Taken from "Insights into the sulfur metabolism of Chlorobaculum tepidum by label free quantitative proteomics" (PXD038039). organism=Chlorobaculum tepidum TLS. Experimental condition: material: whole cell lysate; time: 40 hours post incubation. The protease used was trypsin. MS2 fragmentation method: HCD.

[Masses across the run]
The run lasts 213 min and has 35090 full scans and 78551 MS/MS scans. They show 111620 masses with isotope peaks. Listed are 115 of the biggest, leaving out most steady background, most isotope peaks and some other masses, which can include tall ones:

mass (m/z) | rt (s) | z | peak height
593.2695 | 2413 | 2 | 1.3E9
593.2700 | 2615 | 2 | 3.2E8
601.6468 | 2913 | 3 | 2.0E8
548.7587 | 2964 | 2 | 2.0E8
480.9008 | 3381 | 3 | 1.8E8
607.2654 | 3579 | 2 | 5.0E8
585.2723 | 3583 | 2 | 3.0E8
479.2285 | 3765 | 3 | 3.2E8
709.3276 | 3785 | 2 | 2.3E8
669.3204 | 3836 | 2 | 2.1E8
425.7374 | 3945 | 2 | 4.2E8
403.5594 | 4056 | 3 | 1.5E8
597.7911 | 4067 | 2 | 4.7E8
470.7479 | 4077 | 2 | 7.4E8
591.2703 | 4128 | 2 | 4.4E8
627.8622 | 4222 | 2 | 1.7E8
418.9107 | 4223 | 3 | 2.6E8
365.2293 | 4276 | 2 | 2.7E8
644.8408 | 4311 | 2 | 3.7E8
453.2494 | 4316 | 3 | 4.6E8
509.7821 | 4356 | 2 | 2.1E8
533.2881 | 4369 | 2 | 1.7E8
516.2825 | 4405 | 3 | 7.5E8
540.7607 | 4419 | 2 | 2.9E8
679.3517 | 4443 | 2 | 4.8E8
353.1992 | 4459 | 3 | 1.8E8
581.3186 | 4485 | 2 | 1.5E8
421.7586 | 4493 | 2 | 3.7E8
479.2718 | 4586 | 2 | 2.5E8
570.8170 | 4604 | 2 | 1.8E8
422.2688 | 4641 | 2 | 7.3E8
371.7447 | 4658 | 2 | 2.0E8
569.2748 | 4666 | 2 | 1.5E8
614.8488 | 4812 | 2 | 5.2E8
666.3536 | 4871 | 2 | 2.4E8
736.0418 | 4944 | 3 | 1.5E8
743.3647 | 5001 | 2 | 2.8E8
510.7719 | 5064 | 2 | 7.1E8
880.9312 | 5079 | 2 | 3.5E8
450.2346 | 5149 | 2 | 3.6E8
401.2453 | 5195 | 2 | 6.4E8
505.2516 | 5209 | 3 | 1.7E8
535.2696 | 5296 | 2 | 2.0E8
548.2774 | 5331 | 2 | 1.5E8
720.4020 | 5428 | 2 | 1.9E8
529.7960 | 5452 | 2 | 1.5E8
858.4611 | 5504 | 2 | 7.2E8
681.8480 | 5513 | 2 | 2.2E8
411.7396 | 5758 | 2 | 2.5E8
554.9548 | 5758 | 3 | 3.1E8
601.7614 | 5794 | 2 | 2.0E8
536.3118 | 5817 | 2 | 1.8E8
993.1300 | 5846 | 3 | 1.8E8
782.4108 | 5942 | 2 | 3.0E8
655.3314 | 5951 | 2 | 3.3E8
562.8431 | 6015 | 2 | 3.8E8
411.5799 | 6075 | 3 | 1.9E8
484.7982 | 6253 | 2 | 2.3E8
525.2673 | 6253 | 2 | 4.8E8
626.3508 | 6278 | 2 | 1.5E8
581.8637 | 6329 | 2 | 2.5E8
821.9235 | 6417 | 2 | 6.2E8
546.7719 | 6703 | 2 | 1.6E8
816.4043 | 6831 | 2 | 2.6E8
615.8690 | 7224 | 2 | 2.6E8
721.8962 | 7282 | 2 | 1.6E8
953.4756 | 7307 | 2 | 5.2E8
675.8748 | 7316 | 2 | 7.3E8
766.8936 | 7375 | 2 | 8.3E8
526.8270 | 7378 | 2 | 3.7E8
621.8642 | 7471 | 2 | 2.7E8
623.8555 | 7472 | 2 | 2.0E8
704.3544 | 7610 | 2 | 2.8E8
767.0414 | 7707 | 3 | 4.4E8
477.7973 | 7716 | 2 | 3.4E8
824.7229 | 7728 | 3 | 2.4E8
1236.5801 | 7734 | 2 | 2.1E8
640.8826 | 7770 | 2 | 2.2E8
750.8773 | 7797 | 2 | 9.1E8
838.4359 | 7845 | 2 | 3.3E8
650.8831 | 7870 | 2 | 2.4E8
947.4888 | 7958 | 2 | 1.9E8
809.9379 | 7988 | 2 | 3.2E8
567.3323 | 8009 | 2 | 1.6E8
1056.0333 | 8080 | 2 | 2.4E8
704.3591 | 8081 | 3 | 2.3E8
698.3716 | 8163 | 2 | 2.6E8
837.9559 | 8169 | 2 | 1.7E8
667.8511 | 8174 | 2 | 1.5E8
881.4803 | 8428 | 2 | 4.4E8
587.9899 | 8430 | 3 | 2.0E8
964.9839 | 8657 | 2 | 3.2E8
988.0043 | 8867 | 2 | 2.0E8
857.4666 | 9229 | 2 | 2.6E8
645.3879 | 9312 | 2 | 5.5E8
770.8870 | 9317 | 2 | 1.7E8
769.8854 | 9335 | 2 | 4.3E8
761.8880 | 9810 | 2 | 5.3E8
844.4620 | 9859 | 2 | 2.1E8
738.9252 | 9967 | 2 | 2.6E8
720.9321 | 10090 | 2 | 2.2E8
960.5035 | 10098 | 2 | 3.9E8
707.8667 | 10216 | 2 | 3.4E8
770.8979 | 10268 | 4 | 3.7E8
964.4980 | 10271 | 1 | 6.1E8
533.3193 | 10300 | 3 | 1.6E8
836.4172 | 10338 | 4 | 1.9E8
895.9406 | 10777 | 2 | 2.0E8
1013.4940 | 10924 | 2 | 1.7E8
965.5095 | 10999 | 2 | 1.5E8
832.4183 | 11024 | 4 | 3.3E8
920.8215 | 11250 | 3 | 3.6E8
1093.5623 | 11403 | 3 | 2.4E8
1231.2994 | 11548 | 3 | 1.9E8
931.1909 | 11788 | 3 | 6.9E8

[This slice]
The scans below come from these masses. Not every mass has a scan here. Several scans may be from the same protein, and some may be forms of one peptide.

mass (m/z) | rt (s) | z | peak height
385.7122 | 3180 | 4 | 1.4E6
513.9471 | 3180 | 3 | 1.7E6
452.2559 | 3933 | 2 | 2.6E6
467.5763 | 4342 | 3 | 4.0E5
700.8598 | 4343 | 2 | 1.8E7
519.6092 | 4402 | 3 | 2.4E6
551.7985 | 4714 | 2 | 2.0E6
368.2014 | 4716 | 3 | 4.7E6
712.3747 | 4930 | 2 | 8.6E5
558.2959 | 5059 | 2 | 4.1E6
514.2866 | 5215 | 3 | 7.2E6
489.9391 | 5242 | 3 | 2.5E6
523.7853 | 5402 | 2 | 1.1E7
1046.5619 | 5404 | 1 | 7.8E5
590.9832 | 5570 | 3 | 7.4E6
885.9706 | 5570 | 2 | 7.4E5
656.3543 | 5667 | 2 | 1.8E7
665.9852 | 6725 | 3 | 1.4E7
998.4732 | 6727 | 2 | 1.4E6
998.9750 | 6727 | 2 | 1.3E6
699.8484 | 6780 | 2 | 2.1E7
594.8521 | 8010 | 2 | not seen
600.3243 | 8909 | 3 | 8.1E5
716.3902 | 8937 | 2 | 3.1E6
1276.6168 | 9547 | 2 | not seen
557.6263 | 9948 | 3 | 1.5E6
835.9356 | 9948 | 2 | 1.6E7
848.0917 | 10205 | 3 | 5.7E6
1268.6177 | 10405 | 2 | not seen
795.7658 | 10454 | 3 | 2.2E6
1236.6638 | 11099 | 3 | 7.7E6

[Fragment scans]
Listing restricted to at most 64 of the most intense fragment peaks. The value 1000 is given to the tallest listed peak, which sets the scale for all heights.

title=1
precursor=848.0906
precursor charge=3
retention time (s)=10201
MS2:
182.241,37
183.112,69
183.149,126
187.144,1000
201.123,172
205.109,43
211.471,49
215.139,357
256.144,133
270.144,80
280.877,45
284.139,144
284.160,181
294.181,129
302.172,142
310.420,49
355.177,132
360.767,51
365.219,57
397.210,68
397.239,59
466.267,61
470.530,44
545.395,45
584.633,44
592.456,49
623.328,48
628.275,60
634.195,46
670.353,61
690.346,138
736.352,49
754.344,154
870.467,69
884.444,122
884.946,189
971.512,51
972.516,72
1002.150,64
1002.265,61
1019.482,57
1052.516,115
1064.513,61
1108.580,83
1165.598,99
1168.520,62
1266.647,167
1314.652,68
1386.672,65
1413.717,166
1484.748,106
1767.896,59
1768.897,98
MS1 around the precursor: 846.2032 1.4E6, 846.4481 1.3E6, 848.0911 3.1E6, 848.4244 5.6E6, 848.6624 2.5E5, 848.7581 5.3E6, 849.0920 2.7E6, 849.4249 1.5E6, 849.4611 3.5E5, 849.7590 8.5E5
ID: TLSLSASDPWAFGTHTSLGFTAFK
P(correct): 99%
Marked peaks:
- a_2+, 187.144
- b_2+, 215.139
- y_16++ iso1, 884.946
- b_3-H2O+, 284.160
- int LS, 201.123
- y_12+, 1266.647
- y_13+, 1413.717
- int PW, 284.139
- b_3+, 302.172
- int PW-CO, 256.144
- int PWA, 355.177
- y_2+, 294.181
- y_16++, 884.444
- y_14+, 1484.748
- y_16+ iso1, 1768.897
- y_10+, 1108.580
- y_3++, 183.112
- y_8+, 870.467
- y_20++, 1064.513
- y_4+, 466.267
- y_6+, 670.353
- b_4-H2O+, 397.239
- y_16+, 1767.896
- y_3+, 365.219
- y_9+, 971.512
Looks chimeric with: HLGFPASVDQLPIGEIDPM[Oxidation]FSEK, 3+, precursor 848.42. Ions: b_6+ 623.328, y_6+ 754.344, b_10+ 1052.516, b_11+ 1165.598, y_10+ 1168.520

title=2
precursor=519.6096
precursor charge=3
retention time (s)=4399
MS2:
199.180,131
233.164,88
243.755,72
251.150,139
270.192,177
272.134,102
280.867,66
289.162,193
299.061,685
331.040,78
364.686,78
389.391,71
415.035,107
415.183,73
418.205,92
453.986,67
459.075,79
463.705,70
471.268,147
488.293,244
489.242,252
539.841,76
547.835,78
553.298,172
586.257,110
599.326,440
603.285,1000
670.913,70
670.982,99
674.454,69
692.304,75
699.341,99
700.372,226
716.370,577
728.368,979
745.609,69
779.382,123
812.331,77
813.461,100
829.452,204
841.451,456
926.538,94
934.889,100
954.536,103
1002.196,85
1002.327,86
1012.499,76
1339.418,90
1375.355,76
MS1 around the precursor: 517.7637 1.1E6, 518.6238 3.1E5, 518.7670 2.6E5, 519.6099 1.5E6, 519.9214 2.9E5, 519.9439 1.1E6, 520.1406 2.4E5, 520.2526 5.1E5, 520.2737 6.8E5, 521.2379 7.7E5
ID: RISNQELLNAENR
P(correct): 99%
Marked peaks:
- y_5+, 603.285
- b_6+, 728.368
- y_6+, 716.370
- b_7+, 841.451
- b_5+, 599.326
- y_4+, 489.242
- a_6+, 700.372
- y_7+, 829.452
- y_2+, 289.162
- b_2+, 270.192
- b_4+, 471.268
- y_5-NH3+, 586.257
- b_8+, 954.536
- y_2-NH3+, 272.134
- a_7+, 813.461
- y_6-NH3+, 699.341
- a_8+, 926.538
- y_3+, 418.205
- b_6++, 364.686

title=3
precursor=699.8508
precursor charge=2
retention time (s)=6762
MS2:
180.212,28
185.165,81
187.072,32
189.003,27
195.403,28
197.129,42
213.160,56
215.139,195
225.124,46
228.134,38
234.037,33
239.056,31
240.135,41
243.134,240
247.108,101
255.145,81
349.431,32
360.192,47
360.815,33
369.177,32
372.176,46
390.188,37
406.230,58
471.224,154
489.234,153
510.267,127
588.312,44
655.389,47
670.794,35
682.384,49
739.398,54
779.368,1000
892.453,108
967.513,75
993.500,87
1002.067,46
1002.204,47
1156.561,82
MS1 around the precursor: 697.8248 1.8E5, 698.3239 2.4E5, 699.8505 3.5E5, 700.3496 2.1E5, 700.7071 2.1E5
ID: ELYTIPGDTFSR
P(correct): 90%
Marked peaks:
- y_7+, 779.368
- b_2+, 243.134
- a_2+, 215.139
- b_4-H2O+, 489.234
- y_4+, 510.267
- y_8+, 892.453
- y_9+, 993.500
- y_10+, 1156.561
- b_2-H2O+, 225.124
- y_7++, 390.188

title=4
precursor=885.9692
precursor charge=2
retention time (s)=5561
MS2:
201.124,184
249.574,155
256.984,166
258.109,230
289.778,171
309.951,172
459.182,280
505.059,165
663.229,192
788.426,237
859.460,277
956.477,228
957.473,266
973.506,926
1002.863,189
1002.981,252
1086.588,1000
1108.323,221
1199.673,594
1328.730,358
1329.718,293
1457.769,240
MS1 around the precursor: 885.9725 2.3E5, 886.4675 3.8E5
ID: ISNQELLNAENRIEK
P(correct): 99%
Marked peaks:
- y_9+, 1086.588
- y_8+, 973.506
- y_10+, 1199.673
- int SNQE, 459.182
- y_7+, 859.460
- y_8-NH3+ iso1, 957.473
- y_6+, 788.426
- int QE, 258.109
- y_8-NH3+, 956.477
- b_2+, 201.124

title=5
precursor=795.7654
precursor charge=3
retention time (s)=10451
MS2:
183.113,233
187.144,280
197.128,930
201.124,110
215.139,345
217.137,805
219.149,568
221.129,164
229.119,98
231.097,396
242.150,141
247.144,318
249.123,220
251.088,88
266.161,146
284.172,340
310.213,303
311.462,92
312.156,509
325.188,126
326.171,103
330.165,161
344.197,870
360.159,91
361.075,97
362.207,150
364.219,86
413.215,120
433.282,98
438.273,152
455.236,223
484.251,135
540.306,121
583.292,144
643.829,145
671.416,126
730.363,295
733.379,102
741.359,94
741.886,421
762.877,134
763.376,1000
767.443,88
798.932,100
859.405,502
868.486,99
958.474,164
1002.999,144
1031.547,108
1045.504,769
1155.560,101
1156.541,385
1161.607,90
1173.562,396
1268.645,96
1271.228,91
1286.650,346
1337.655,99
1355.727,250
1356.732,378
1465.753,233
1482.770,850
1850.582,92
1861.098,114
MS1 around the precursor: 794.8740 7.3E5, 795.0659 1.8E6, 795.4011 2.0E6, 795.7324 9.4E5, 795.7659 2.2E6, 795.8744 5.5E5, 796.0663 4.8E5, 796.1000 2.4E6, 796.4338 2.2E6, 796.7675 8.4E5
ID: LTFVVTELPVLQSVEFQGNHK
P(correct): 99%
Marked peaks:
- b_2-H2O+, 197.128
- b_3-H2O+, 344.197
- y_13+, 1482.770
- y_9+, 1045.504
- int FV-CO, 219.149
- int VTE-H2O, 312.156
- y_7+, 859.405
- y_13++, 741.886
- int TE, 231.097
- y_10+, 1173.562
- y_10-NH3+, 1156.541
- y_11+, 1286.650
- b_2+, 215.139
- y_2+, 284.172
- int FV, 247.144
- int LPV, 310.213
- y_6+, 730.363
- a_2+, 187.144
- int VT-H2O, 183.113
- y_13-NH3+, 1465.753
- y_4+, 455.236
- int TF, 249.123
- int TF-CO, 221.129
- y_8+, 958.474
- int VTE, 330.165
- int PVLQ, 438.273
- b_3+, 362.207
- y_2-H2O+, 266.161
- y_11++, 643.829
- y_5+, 583.292
- int LQ, 242.150
- int VT, 201.124
- y_13-NH3++, 733.379
- y_10-H2O+, 1155.560
- int VE, 229.119
- y_11-H2O+, 1268.645
Looks chimeric with: MIDFGGFLM[Oxidation]PVQYTGIIAEHK, 3+, precursor 795.07. Ions: b_3+ 360.159, y_3+ 413.215, y_4+ 484.251, y_7+ 767.443, y_8+ 868.486, y_9+ 1031.547, y_12+ 1355.727

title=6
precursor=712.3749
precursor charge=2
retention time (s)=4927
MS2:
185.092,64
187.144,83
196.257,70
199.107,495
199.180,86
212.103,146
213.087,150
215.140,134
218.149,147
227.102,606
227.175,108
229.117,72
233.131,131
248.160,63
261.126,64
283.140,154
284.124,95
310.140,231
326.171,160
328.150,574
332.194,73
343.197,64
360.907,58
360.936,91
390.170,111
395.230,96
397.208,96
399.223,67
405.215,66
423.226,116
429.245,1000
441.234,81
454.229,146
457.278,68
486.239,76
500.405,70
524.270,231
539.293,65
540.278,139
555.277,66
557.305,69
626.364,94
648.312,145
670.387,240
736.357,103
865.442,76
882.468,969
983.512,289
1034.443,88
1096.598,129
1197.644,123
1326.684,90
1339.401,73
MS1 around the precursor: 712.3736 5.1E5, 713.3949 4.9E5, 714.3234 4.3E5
ID: PETLTPDIQPNAK
P(correct): 99%
Marked peaks:
- y_4+, 429.245
- y_8+, 882.468
- b_2+, 227.102
- b_3+, 328.150
- a_2+, 199.107
- y_9+, 983.512
- y_6+, 670.387
- b_3-H2O+, 310.140
- b_5-H2O+, 524.270
- int PDI, 326.171
- int PNA, 283.140
- int PD, 213.087
- y_2+, 218.149
- int PN, 212.103
- int PDIQ, 454.229
- y_5-NH3+, 540.278
- int TL, 215.140
- y_10+, 1096.598
- y_11+, 1197.644
- b_4-H2O+, 423.226
- b_7-H2O+, 736.357
- y_12+, 1326.684
- int TL-CO, 187.144
- b_4+, 441.234
- y_8-NH3+, 865.442
- y_3+, 332.194
- int DI, 229.117
- y_5+, 557.305
- int PD-CO, 185.092

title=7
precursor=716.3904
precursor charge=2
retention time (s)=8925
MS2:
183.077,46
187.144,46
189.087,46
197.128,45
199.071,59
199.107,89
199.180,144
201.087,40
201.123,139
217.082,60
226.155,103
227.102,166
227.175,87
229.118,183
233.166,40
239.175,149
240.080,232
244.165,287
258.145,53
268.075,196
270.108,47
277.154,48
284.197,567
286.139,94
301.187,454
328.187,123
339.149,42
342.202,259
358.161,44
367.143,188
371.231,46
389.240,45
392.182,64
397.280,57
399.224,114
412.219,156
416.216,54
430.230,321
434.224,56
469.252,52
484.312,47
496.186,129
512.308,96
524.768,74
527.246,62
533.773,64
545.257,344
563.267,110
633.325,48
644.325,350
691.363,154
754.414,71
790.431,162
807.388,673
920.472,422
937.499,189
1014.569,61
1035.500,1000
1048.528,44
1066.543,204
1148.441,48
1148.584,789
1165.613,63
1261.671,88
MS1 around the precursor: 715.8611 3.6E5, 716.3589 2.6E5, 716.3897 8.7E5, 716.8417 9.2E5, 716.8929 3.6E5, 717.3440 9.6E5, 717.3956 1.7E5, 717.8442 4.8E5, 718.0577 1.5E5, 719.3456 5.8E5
ID: GLILDIYVDEGPK
P(correct): 99%
Marked peaks:
- y_9+, 1035.500
- y_10+, 1148.584
- y_7+, 807.388
- b_3+, 284.197
- y_3+, 301.187
- y_8+, 920.472
- y_6+, 644.325
- y_5+, 545.257
- y_4+, 430.230
- y_2+, 244.165
- int ILD, 342.202
- int LD, 229.118
- y_4-H2O+, 412.219
- int LI-CO, 199.180
- int LD-CO, 201.123
- y_2-H2O+, 226.155
- b_5+, 512.308
- y_11+, 1261.671
- int LI, 227.175
- int DIY, 392.182
- y_5-H2O+, 527.246
- b_4+, 397.280
- int IY, 277.154
- a_5+, 484.312

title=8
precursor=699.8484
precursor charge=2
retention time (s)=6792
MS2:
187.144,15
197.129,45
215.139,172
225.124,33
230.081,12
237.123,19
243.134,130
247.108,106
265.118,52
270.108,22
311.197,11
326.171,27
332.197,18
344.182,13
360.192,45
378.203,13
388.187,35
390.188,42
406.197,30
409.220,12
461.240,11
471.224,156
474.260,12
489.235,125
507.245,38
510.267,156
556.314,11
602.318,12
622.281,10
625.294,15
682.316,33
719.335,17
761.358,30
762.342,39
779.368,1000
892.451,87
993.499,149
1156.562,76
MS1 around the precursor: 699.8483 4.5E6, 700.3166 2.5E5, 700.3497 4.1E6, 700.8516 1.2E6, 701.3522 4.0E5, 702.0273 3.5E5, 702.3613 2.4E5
The same precursor as scan 3. The peaks in common include scan 3's b_2+, y_4+, y_7+, y_7++, y_8+, y_9+ and y_10+.
ID: ELYTIPGDTFSR
P(correct): 99%
Marked peaks:
- y_7+, 779.368
- a_2+, 215.139
- y_4+, 510.267
- y_9+, 993.499
- b_2+, 243.134
- b_4-H2O+, 489.235
- int YT-H2O, 247.108
- y_8+, 892.451
- y_10+, 1156.562
- int YT, 265.118
- y_7++, 390.188
- y_7-NH3+, 762.342
- b_4+, 507.245
- b_3-H2O+, 388.187
- y_6+, 682.316
- b_2-H2O+, 225.124
- y_7-H2O+, 761.358
- b_3+, 406.197
- int PGD, 270.108
- int YT-CO, 237.123
- y_5+, 625.294
- a_3+, 378.203
- b_5-H2O+, 602.318
- y_3+, 409.220

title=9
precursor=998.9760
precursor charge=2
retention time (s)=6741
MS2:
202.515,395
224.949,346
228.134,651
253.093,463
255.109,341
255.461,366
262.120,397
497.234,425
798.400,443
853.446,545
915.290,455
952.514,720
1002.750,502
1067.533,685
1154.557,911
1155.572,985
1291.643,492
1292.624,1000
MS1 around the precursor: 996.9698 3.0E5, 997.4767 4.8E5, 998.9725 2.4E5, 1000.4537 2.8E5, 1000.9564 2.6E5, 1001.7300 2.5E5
ID: LNFSQDHSDVSSLYLDR via the M+1 peak
P(correct): 90%
Marked peaks:
- y_10+, 1154.557
- y_8+, 952.514
- y_9+, 1067.533
- b_2+, 228.134
- y_7+, 853.446
- y_11+, 1291.643

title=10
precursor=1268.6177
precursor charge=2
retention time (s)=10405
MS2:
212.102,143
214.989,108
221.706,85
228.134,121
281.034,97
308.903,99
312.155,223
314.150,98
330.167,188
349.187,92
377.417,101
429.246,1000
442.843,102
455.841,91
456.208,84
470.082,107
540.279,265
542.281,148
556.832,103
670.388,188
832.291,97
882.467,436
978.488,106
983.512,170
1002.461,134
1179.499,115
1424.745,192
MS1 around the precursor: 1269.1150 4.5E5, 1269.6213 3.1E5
Relative to scan 6, the neutral mass is about 1112.49 Da heavier. Shared peaks include that scan's y_4+, y_6+, y_8+ and y_9+.
ID: ELSMLNYFDPETLTPDIQPNAK
P(correct): 60%
Marked peaks:
- y_4+, 429.246
- y_8+, 882.467
- y_5-NH3+, 540.279
- b_3-H2O+, 312.155
- y_6+, 670.388
- b_3+, 330.167
- y_9+, 983.512
- int PETLT, 542.281
- int PN, 212.102
- int LN, 228.134

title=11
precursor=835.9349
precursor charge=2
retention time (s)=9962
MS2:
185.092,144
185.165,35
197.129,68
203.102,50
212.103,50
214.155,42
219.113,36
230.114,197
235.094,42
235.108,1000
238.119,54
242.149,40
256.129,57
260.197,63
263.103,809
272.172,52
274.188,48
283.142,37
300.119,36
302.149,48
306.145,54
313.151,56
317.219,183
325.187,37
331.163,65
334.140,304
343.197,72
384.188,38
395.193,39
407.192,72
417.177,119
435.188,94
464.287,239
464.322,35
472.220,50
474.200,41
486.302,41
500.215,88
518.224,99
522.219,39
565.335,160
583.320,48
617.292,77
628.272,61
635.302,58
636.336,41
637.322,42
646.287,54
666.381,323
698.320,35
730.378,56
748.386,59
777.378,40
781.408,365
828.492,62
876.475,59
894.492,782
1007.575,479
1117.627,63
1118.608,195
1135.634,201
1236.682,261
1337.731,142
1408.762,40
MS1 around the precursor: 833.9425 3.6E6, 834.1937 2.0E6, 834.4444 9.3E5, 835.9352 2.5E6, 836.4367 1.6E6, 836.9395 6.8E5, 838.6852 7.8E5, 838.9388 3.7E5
ID: DFATTQILDTTFGIK
P(correct): 99%
Marked peaks:
- a_2+, 235.108
- b_2+, 263.103
- y_8+, 894.492
- y_9+, 1007.575
- y_7+, 781.408
- y_6+, 666.381
- b_3+, 334.140
- y_11+, 1236.682
- y_4+, 464.287
- y_10+, 1135.634
- int TQ, 230.114
- y_10-NH3+, 1118.608
- y_3+, 317.219
- y_5+, 565.335
- int TT-H2O, 185.092
- y_12+, 1337.731
- b_4-H2O+, 417.177
- b_5-H2O+, 518.224
- b_4+, 435.188
- a_4+, 407.192
- int TQI, 343.197
- int TTQ, 331.163
- y_2+, 260.197
- y_10-H2O+, 1117.627
- y_8-H2O+, 876.475
- int TTQ-H2O, 313.151
- a_3+, 306.145
- b_6-H2O+, 646.287
- int TT, 203.102
- int TQ-H2O, 212.103
- int QI-CO, 214.155
- int QI, 242.149
- y_13+, 1408.762
- b_7+, 777.378
- int TQI-H2O, 325.187
- int FA, 219.113

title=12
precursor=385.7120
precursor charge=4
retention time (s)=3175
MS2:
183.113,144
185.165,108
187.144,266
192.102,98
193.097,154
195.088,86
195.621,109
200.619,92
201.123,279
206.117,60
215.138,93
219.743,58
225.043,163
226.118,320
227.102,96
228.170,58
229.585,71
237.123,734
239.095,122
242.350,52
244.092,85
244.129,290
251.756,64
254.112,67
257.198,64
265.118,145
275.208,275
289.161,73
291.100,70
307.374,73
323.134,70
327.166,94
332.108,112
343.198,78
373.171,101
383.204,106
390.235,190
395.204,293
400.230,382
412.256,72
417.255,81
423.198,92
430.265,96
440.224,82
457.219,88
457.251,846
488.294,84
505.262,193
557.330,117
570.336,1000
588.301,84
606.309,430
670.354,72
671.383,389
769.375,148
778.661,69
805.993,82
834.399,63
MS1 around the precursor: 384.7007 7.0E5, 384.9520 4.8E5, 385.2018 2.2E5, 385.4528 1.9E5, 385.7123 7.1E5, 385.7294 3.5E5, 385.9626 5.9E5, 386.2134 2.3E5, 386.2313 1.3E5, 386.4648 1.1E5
ID: IVKDTITYTDDKK
P(correct): 99%
Marked peaks:
- y_5+, 606.309
- y_4-H2O++, 244.129
- y_2+, 275.208
- y_4+, 505.262
- y_3+, 390.235
- y_6+, 769.375
- b_5+, 557.330
- y_3++, 195.621
- a_2+, 185.165
- y_5-H2O+, 588.301
- y_2-H2O+, 257.198

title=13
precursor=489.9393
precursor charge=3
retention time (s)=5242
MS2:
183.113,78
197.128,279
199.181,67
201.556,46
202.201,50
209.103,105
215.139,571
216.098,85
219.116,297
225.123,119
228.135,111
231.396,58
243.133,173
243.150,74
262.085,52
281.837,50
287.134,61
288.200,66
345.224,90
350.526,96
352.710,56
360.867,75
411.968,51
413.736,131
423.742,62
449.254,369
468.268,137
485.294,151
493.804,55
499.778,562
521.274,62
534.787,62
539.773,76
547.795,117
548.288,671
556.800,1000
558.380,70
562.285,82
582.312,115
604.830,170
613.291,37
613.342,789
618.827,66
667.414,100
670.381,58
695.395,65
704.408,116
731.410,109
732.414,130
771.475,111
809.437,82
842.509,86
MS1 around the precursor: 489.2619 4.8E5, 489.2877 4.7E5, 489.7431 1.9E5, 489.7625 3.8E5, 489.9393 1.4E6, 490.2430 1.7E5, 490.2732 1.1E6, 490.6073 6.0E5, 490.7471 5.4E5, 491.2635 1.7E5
ID: ELLNTANLNPGRR
P(correct): 99%
Marked peaks:
- y_10++, 556.800
- y_11++, 613.342
- y_10-NH3++, 548.288
- a_2+, 215.139
- y_9++, 499.778
- y_8++, 449.254
- b_2+, 243.133
- y_11-NH3++, 604.830
- y_4+, 485.294
- y_4-NH3+, 468.268
- y_7++, 413.736
- b_2-H2O+, 225.123
- y_10-H2O++, 547.795
- y_5-NH3+, 582.312
- int LN, 228.135
- int NT, 216.098
- y_7-NH3+, 809.437
- y_4++, 243.150
- y_6-NH3+, 695.395
- int NTA, 287.134

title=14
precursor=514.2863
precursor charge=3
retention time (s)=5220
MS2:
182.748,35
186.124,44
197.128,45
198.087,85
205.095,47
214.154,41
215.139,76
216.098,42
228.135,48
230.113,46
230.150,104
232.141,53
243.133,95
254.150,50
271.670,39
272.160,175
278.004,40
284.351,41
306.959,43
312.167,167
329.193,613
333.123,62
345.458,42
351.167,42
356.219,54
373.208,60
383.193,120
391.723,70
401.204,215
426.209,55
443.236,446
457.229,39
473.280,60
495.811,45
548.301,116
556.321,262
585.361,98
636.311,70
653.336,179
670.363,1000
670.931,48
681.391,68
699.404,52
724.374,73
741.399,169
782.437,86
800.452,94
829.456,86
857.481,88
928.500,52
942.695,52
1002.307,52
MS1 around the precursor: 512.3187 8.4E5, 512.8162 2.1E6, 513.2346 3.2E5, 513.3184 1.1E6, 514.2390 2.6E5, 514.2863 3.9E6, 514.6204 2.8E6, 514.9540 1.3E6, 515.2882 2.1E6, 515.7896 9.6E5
ID: TKELLNTANLNPGR
P(correct): 99%
Marked peaks:
- y_6+, 670.363
- y_3+, 329.193
- y_4+, 443.236
- y_5+, 556.321
- y_6-NH3+, 653.336
- y_7+, 741.399
- y_3-NH3+, 312.167
- b_2+, 230.150
- b_5+, 585.361
- int EL, 243.133
- b_7+, 800.452
- b_7-H2O+, 782.437
- int NT-H2O, 198.087
- int EL-CO, 215.139
- y_7-NH3+, 724.374
- b_7-H2O++, 391.723
- b_6-H2O+, 681.391
- y_4-NH3+, 426.209
- int ELL, 356.219
- y_2+, 232.141
- b_6+, 699.404
- int LN, 228.135
- int NT, 216.098

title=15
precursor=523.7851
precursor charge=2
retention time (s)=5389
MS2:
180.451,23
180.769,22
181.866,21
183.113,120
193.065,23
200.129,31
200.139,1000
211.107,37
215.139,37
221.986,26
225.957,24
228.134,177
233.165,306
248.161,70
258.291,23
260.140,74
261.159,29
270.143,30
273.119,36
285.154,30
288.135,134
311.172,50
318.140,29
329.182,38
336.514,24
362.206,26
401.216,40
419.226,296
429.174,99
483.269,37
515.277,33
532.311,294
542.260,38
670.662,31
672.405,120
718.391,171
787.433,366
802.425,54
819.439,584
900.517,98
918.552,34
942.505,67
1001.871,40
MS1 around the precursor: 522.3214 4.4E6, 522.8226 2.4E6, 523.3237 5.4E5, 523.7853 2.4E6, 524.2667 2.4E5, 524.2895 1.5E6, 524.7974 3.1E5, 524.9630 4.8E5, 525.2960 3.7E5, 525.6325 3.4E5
ID: NITWIGNTK
P(correct): 99%
Marked peaks:
- a_2+, 200.139
- y_7+, 819.439
- y_4+, 419.226
- y_5+, 532.311
- b_2+, 228.134
- y_6+, 718.391
- int TW, 288.135
- int TW-CO, 260.140
- y_2+, 248.161
- b_3-H2O+, 311.172
- y_4-H2O+, 401.216
- b_3+, 329.182
- b_2-NH3+, 211.107
- int IT, 215.139
- int GNT, 273.119
- precursor-NH3++, 515.277
- int IGN, 285.154
- y_3+, 362.206

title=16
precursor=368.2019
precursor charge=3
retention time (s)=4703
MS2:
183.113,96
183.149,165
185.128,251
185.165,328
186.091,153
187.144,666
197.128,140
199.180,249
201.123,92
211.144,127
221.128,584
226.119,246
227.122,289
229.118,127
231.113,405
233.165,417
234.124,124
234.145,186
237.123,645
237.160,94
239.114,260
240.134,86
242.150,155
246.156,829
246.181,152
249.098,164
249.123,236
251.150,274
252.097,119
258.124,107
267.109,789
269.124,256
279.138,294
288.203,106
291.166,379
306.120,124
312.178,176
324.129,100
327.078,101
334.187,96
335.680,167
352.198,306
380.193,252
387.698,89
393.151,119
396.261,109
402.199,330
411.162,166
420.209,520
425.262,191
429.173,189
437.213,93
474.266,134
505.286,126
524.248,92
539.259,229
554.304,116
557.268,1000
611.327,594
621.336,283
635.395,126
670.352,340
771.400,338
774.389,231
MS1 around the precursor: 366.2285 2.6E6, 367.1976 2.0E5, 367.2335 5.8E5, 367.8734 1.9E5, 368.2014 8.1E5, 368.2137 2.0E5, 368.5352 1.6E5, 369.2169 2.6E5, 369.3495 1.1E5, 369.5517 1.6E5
ID: AIFTIHEGSK
P(correct): 99%
Marked peaks:
- y_5+, 557.268
- y_4+, 420.209
- y_3+, 291.166
- y_6+, 670.352
- y_7+, 771.400
- y_4-H2O+, 402.199
- int TIH, 352.198
- y_5++, 279.138
- int IHE, 380.193
- b_2+, 185.128
- y_5-H2O+, 539.259
- y_2+, 234.145
- y_6++, 335.680
- int HEGS, 411.162
- int HEG-H2O, 306.120
- int HEG, 324.129
- int TIH-H2O, 334.187
- int IHEG, 437.213

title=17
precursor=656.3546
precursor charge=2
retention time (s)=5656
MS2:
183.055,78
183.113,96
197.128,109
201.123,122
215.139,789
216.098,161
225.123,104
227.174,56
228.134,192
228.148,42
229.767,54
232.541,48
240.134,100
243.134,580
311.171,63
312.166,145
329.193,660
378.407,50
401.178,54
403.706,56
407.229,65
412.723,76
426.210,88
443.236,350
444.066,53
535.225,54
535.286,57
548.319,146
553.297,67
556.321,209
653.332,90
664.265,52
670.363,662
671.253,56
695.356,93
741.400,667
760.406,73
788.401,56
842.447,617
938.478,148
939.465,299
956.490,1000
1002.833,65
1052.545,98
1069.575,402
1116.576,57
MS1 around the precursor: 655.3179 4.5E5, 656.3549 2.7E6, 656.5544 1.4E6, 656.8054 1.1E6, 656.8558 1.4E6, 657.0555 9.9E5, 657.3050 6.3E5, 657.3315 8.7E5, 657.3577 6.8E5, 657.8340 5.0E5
Against scan 13, this peptide measures about 156.10 Da lighter. Shared peaks include that scan's b_2+. Shifted by that mass, divided by the ion's charge: scan 13's y_4+ to 329.193 (y_3+ here), y_11++ to 535.286 (y_10++ here).
ID: ELLNTANLNPGR
P(correct): 99%
Marked peaks:
- y_9+, 956.490
- a_2+, 215.139
- y_7+, 741.400
- y_6+, 670.363
- y_3+, 329.193
- y_8+, 842.447
- b_2+, 243.134
- y_10+, 1069.575
- y_4+, 443.236
- y_9-NH3+, 939.465
- y_5+, 556.321
- int LN, 228.134
- int NT, 216.098
- y_9-H2O+, 938.478
- y_3-NH3+, 312.166
- b_2-H2O+, 225.123
- y_10-NH3+, 1052.545
- y_6-NH3+, 653.332
- y_4-NH3+, 426.210
- y_8-H2O++, 412.723
- b_5-H2O+, 553.297
- y_10++, 535.286
- int LL, 227.174
- int NTAN, 401.178

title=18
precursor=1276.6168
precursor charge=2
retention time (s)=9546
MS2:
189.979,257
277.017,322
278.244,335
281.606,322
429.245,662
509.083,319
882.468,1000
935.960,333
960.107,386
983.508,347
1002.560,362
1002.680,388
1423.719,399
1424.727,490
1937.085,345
Compared with scan 6, this peptide measures about 1128.48 Da heavier. Shared peaks include scan 6's y_4+, y_8+ and y_9+.
ID: ELSM[Oxidation]LNYFDPETLTPDIQPNAK
P(correct): 60%
Marked peaks:
- y_8+, 882.468
- y_4+, 429.245
- y_13+ iso1, 1424.727
- y_13+, 1423.719
- y_9+, 983.508

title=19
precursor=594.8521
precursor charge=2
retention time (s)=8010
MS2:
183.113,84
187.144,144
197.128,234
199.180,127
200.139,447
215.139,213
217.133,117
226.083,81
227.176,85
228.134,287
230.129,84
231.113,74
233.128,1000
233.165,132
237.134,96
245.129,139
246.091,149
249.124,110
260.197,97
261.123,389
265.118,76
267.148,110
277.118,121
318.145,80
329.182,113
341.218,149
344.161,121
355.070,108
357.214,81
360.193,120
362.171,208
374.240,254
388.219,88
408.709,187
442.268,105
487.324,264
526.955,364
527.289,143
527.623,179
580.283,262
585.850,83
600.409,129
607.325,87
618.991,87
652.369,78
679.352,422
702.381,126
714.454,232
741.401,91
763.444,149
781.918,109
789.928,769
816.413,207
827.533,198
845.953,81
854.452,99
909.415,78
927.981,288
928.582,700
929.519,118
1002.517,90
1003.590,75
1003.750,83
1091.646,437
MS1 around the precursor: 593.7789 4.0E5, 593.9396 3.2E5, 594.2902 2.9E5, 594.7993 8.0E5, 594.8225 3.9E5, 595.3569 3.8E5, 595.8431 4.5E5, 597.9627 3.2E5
ID: PYTLNIINIK
P(correct): 99%
Marked peaks:
- a_2+, 233.128
- y_8+, 928.582
- y_9+, 1091.646
- b_2+, 261.123
- y_4+, 487.324
- y_3+, 374.240
- y_6+, 714.454
- b_3+, 362.171
- y_7+, 827.533
- int LNI, 341.218
- y_5+, 600.409
- b_6+, 702.381
- b_3-H2O+, 344.161
- int TLN, 329.182
- int TLNI, 442.268
- y_2+, 260.197
- precursor-H2O++, 585.850
- y_3-NH3+, 357.214

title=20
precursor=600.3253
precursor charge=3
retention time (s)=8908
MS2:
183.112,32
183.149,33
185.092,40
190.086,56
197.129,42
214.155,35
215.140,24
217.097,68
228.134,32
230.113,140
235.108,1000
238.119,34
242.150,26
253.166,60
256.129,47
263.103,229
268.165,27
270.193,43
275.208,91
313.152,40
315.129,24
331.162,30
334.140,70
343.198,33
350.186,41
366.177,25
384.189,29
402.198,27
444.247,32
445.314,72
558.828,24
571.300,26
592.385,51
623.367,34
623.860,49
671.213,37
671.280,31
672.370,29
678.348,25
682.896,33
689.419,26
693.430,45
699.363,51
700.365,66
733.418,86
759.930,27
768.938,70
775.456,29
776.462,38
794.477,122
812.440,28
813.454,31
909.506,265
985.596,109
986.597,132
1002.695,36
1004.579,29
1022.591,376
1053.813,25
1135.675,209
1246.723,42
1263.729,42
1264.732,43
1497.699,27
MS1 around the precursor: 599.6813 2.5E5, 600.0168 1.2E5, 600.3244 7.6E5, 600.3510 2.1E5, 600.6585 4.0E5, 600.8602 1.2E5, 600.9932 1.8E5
Compared with scan 11, the neutral mass is about 128.10 Da heavier. The peaks in common include scan 11's b_2+ and b_3+. Shifted by that mass: scan 11's y_3+ to 445.314 (y_4+ here), y_4+ to 592.385 (y_5+ here), y_5+ to 693.430 (y_6+ here), y_6+ to 794.477 (y_7+ here), y_7+ to 909.506 (y_8+ here).
ID: DFATTQILDTTFGIKK
P(correct): 99%
Marked peaks:
- a_2+, 235.108
- y_9+, 1022.591
- y_8+, 909.506
- b_2+, 263.103
- y_10+, 1135.675
- int TQ, 230.113
- y_7+, 794.477
- y_2+, 275.208
- y_13++, 733.418
- y_4+, 445.314
- b_3+, 334.140
- y_14++, 768.938
- y_5+, 592.385
- y_11-NH3++, 623.860
- y_6+, 693.430
- y_11+ iso1, 1264.732
- y_11+, 1263.729
- int TTQ-H2O, 313.152
- y_7-H2O+, 776.462
- int QI-CO, 214.155
- y_11-H2O++, 623.367
- y_12++, 682.896
- int TQI, 343.198
- int TTQI, 444.247
- int TTQ, 331.162
- y_9-H2O+, 1004.579
- int ATTQ, 402.198
- y_14-H2O++, 759.930
- int QI, 242.150
Looks chimeric with: LRPGM[Oxidation]QIPLSELVTVK, 3+, precursor 599.68. Ions: b_2+ 270.193, b_5+ 571.300, b_6+ 699.363, y_7+ 775.456, y_9+ 985.596

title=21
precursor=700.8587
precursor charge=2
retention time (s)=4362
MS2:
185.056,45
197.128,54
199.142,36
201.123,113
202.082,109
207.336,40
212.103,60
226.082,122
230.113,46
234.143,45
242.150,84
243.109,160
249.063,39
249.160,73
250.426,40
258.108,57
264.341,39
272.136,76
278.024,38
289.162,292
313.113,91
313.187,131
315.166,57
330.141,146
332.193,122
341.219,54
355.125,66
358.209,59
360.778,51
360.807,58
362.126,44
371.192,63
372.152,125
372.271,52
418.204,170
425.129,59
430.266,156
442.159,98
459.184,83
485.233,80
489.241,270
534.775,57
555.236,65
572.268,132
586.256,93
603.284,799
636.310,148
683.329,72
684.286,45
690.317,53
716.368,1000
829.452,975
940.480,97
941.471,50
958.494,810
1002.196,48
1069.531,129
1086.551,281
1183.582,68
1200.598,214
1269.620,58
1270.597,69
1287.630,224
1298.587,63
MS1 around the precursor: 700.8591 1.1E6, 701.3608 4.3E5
Compared with scan 2, the neutral mass is about 156.10 Da lighter. Recurring here: scan 2's y_2+, y_3+, y_4+, y_5+, y_6+ and y_7+. Shifted by that mass: scan 2's b_4+ to 315.166 (b_3+ here), b_6+ to 572.268 (b_5+ here).
ID: ISNQELLNAENR
P(correct): 99%
Marked peaks:
- y_6+, 716.368
- y_7+, 829.452
- y_8+, 958.494
- y_5+, 603.284
- y_2+, 289.162
- y_9+, 1086.551
- y_4+, 489.241
- y_11+, 1287.630
- y_10+, 1200.598
- y_3+, 418.204
- int NQ, 243.109
- int SNQ, 330.141
- b_5+, 572.268
- y_9-NH3+, 1069.531
- int NQE, 372.152
- b_2+, 201.123
- int SN, 202.082
- y_8-H2O+, 940.480
- y_5-NH3+, 586.256
- int SNQE, 459.184
- int NQEL, 485.233
- y_2-NH3+, 272.136
- y_11-NH3+, 1270.597
- b_5-NH3+, 555.236
- int QEL, 371.192
- y_11-H2O+, 1269.620
- b_3+, 315.166
- y_9-H2O++, 534.775
- int QE, 258.108
- int LLN, 341.219
- y_8-NH3+, 941.471
- int QE-CO, 230.113

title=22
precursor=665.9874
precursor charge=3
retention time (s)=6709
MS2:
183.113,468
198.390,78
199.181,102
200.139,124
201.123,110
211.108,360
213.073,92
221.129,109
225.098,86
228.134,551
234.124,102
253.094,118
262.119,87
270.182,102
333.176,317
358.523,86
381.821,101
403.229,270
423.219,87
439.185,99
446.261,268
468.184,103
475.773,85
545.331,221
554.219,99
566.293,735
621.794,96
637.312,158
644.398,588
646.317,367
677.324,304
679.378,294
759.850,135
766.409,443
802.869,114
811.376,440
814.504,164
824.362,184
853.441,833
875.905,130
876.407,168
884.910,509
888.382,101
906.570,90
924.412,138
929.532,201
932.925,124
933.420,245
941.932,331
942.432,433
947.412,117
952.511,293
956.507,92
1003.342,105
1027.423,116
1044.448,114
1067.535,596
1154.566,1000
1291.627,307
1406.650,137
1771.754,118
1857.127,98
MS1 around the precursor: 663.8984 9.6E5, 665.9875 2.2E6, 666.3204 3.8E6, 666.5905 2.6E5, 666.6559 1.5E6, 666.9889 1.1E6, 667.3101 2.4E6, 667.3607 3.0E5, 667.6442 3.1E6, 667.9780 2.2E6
ID: LNFSQDHSDVSSLYLDR
P(correct): 99%
Marked peaks:
- y_10+, 1154.566
- y_7+, 853.441
- y_4+, 566.293
- y_9+, 1067.535
- b_2+, 228.134
- y_15++, 884.910
- int SL-H2O, 183.113
- y_6+, 766.409
- y_14++, 811.376
- y_16++ iso1, 942.432
- y_11++, 646.317
- b_2-NH3+, 211.108
- y_16++, 941.932
- y_11+, 1291.627
- y_5+, 679.378
- y_8+, 952.511
- y_3+, 403.229
- y_16-NH3++, 933.420
- b_7-H2O+, 824.362
- y_15-H2O++ iso1, 876.407
- y_11-H2O++, 637.312
- y_12+, 1406.650
- y_15-H2O++, 875.905
- y_16-H2O++, 932.925
- a_2+, 200.139
- int DH, 253.094
- y_14-NH3++, 802.869
- int SL, 201.123
- int SQDH, 468.184
- int NF-CO, 234.124
- int NF, 262.119
- int HS, 225.098
Looks chimeric with: YRLEDM[Oxidation]ENDGIVVLGEK, 3+, precursor 665.99. Ions: y_3+ 333.176, y_4+ 446.261, y_5+ 545.331, y_6+ 644.398, b_5+ 677.324, y_8+ 814.504, y_9+ 929.532

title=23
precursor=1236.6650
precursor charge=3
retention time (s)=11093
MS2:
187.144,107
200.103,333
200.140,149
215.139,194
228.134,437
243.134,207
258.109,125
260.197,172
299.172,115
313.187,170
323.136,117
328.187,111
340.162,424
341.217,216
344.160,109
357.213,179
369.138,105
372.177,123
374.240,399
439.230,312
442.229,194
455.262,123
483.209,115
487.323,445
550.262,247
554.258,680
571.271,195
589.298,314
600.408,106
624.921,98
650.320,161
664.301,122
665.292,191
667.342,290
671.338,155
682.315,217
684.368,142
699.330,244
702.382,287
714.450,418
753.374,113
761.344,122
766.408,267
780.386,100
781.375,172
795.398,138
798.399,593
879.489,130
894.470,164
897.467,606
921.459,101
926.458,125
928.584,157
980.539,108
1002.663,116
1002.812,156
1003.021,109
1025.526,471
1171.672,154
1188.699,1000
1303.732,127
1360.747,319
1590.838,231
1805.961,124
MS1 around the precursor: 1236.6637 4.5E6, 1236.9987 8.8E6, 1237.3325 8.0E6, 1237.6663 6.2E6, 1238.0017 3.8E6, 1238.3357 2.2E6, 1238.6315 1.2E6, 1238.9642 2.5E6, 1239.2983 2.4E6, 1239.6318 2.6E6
Compared with scan 19, this peptide measures about 2519.28 Da heavier. Shared peaks include that scan's y_2+, y_3+, y_4+, y_5+, y_6+ and y_8+.
ID: AQLEEQVVQPNQVDLVITLTEGDPYTLNIINIK
P(correct): 99%
Marked peaks:
- y_10+, 1188.699
- int PNQVD, 554.258
- b_8+, 897.467
- b_7+, 798.399
- b_9+, 1025.526
- y_4+, 487.323
- int QV, 228.134
- int QPN, 340.162
- y_6+, 714.450
- y_3+, 374.240
- b_2+, 200.103
- y_12+, 1360.747
- int PYTLN, 589.298
- int VQPN, 439.230
- int PNQVDL, 667.342
- int PYTLNI, 702.382
- b_6+, 699.330
- y_14+, 1590.838
- int LNI, 341.217
- int LE, 243.134
- b_5+, 571.271
- b_4+, 442.229
- int IT, 215.139
- y_3-NH3+, 357.213
- b_7-NH3+, 781.375
- y_2+, 260.197
- b_3+, 313.187
- y_16-NH3++, 894.470
- y_8+, 928.584
- a_6+, 671.338
- y_10-NH3+, 1171.672
- int QV-CO, 200.140
- y_11+, 1303.732
- int EQ, 258.109
- int QVVQ, 455.262
- int LEE, 372.177
- int VDL, 328.187
- int IT-CO, 187.144
- y_5+, 600.408
- b_7-H2O+, 780.386

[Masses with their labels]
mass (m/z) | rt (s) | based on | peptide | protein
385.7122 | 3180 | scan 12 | IVKDTITYTDDKK | Outer membrane protein assembly factor BamA (Q8KFQ6)
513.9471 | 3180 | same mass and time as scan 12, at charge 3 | IVKDTITYTDDKK | Outer membrane protein assembly factor BamA (Q8KFQ6)
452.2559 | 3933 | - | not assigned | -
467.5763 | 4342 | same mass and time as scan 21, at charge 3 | ISNQELLNAENR | Outer membrane protein assembly factor BamA (Q8KFQ6)
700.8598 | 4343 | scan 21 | ISNQELLNAENR | Outer membrane protein assembly factor BamA (Q8KFQ6)
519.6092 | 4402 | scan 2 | RISNQELLNAENR | Outer membrane protein assembly factor BamA (Q8KFQ6)
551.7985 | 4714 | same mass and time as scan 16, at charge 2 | AIFTIHEGSK | Outer membrane protein assembly factor BamA (Q8KFQ6)
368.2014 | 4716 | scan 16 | AIFTIHEGSK | Outer membrane protein assembly factor BamA (Q8KFQ6)
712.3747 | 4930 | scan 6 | PETLTPDIQPNAK | Outer membrane protein assembly factor BamA (Q8KFQ6)
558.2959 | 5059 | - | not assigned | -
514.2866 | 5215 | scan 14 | TKELLNTANLNPGR | Outer membrane protein assembly factor BamA (Q8KFQ6)
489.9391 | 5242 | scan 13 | ELLNTANLNPGRR | Outer membrane protein assembly factor BamA (Q8KFQ6)
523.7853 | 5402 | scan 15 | NITWIGNTK | Outer membrane protein assembly factor BamA (Q8KFQ6)
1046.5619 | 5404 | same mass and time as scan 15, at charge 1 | NITWIGNTK | Outer membrane protein assembly factor BamA (Q8KFQ6)
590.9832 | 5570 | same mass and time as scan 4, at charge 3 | ISNQELLNAENRIEK | Outer membrane protein assembly factor BamA (Q8KFQ6)
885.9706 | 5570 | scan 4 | ISNQELLNAENRIEK | Outer membrane protein assembly factor BamA (Q8KFQ6)
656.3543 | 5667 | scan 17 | ELLNTANLNPGR | Outer membrane protein assembly factor BamA (Q8KFQ6)
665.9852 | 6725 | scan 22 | LNFSQDHSDVSSLYLDR | Outer membrane protein assembly factor BamA (Q8KFQ6)
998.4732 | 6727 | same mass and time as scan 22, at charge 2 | LNFSQDHSDVSSLYLDR | Outer membrane protein assembly factor BamA (Q8KFQ6)
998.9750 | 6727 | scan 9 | LNFSQDHSDVSSLYLDR via the M+1 peak | Outer membrane protein assembly factor BamA (Q8KFQ6)
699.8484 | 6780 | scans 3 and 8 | ELYTIPGDTFSR | Outer membrane protein assembly factor BamA (Q8KFQ6)
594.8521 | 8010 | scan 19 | PYTLNIINIK | Outer membrane protein assembly factor BamA (Q8KFQ6)
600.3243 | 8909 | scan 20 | DFATTQILDTTFGIKK | Outer membrane protein assembly factor BamA (Q8KFQ6)
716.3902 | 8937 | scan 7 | GLILDIYVDEGPK | Outer membrane protein assembly factor BamA (Q8KFQ6)
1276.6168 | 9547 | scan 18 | ELSM[Oxidation]LNYFDPETLTPDIQPNAK (uncertain) | Outer membrane protein assembly factor BamA (Q8KFQ6), if the peptide is right
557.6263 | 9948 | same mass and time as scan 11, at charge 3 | DFATTQILDTTFGIK | Outer membrane protein assembly factor BamA (Q8KFQ6)
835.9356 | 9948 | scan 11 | DFATTQILDTTFGIK | Outer membrane protein assembly factor BamA (Q8KFQ6)
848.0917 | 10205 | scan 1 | TLSLSASDPWAFGTHTSLGFTAFK | Outer membrane protein assembly factor BamA (Q8KFQ6)
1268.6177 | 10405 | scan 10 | ELSMLNYFDPETLTPDIQPNAK (uncertain) | Outer membrane protein assembly factor BamA (Q8KFQ6), if the peptide is right
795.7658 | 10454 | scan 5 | LTFVVTELPVLQSVEFQGNHK | Outer membrane protein assembly factor BamA (Q8KFQ6)
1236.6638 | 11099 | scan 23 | AQLEEQVVQPNQVDLVITLTEGDPYTLNIINIK | Outer membrane protein assembly factor BamA (Q8KFQ6)

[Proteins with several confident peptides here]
- Scans 1, 2, 3, 4, 5, 6, 7, 8, 9, 11, 12, 13, 14, 15, 16, 17, 19, 20, 21, 22 and 23: 19 peptides of Outer membrane protein assembly factor BamA (CT0266, Q8KFQ6). These scans cover residues 124-144, 147-176, 202-211, 278-303, 308-332, 345-361, 368-400, 413-424, 442-454 and 530-553 of its 836 residues. Scans 10 and 18 may belong here too.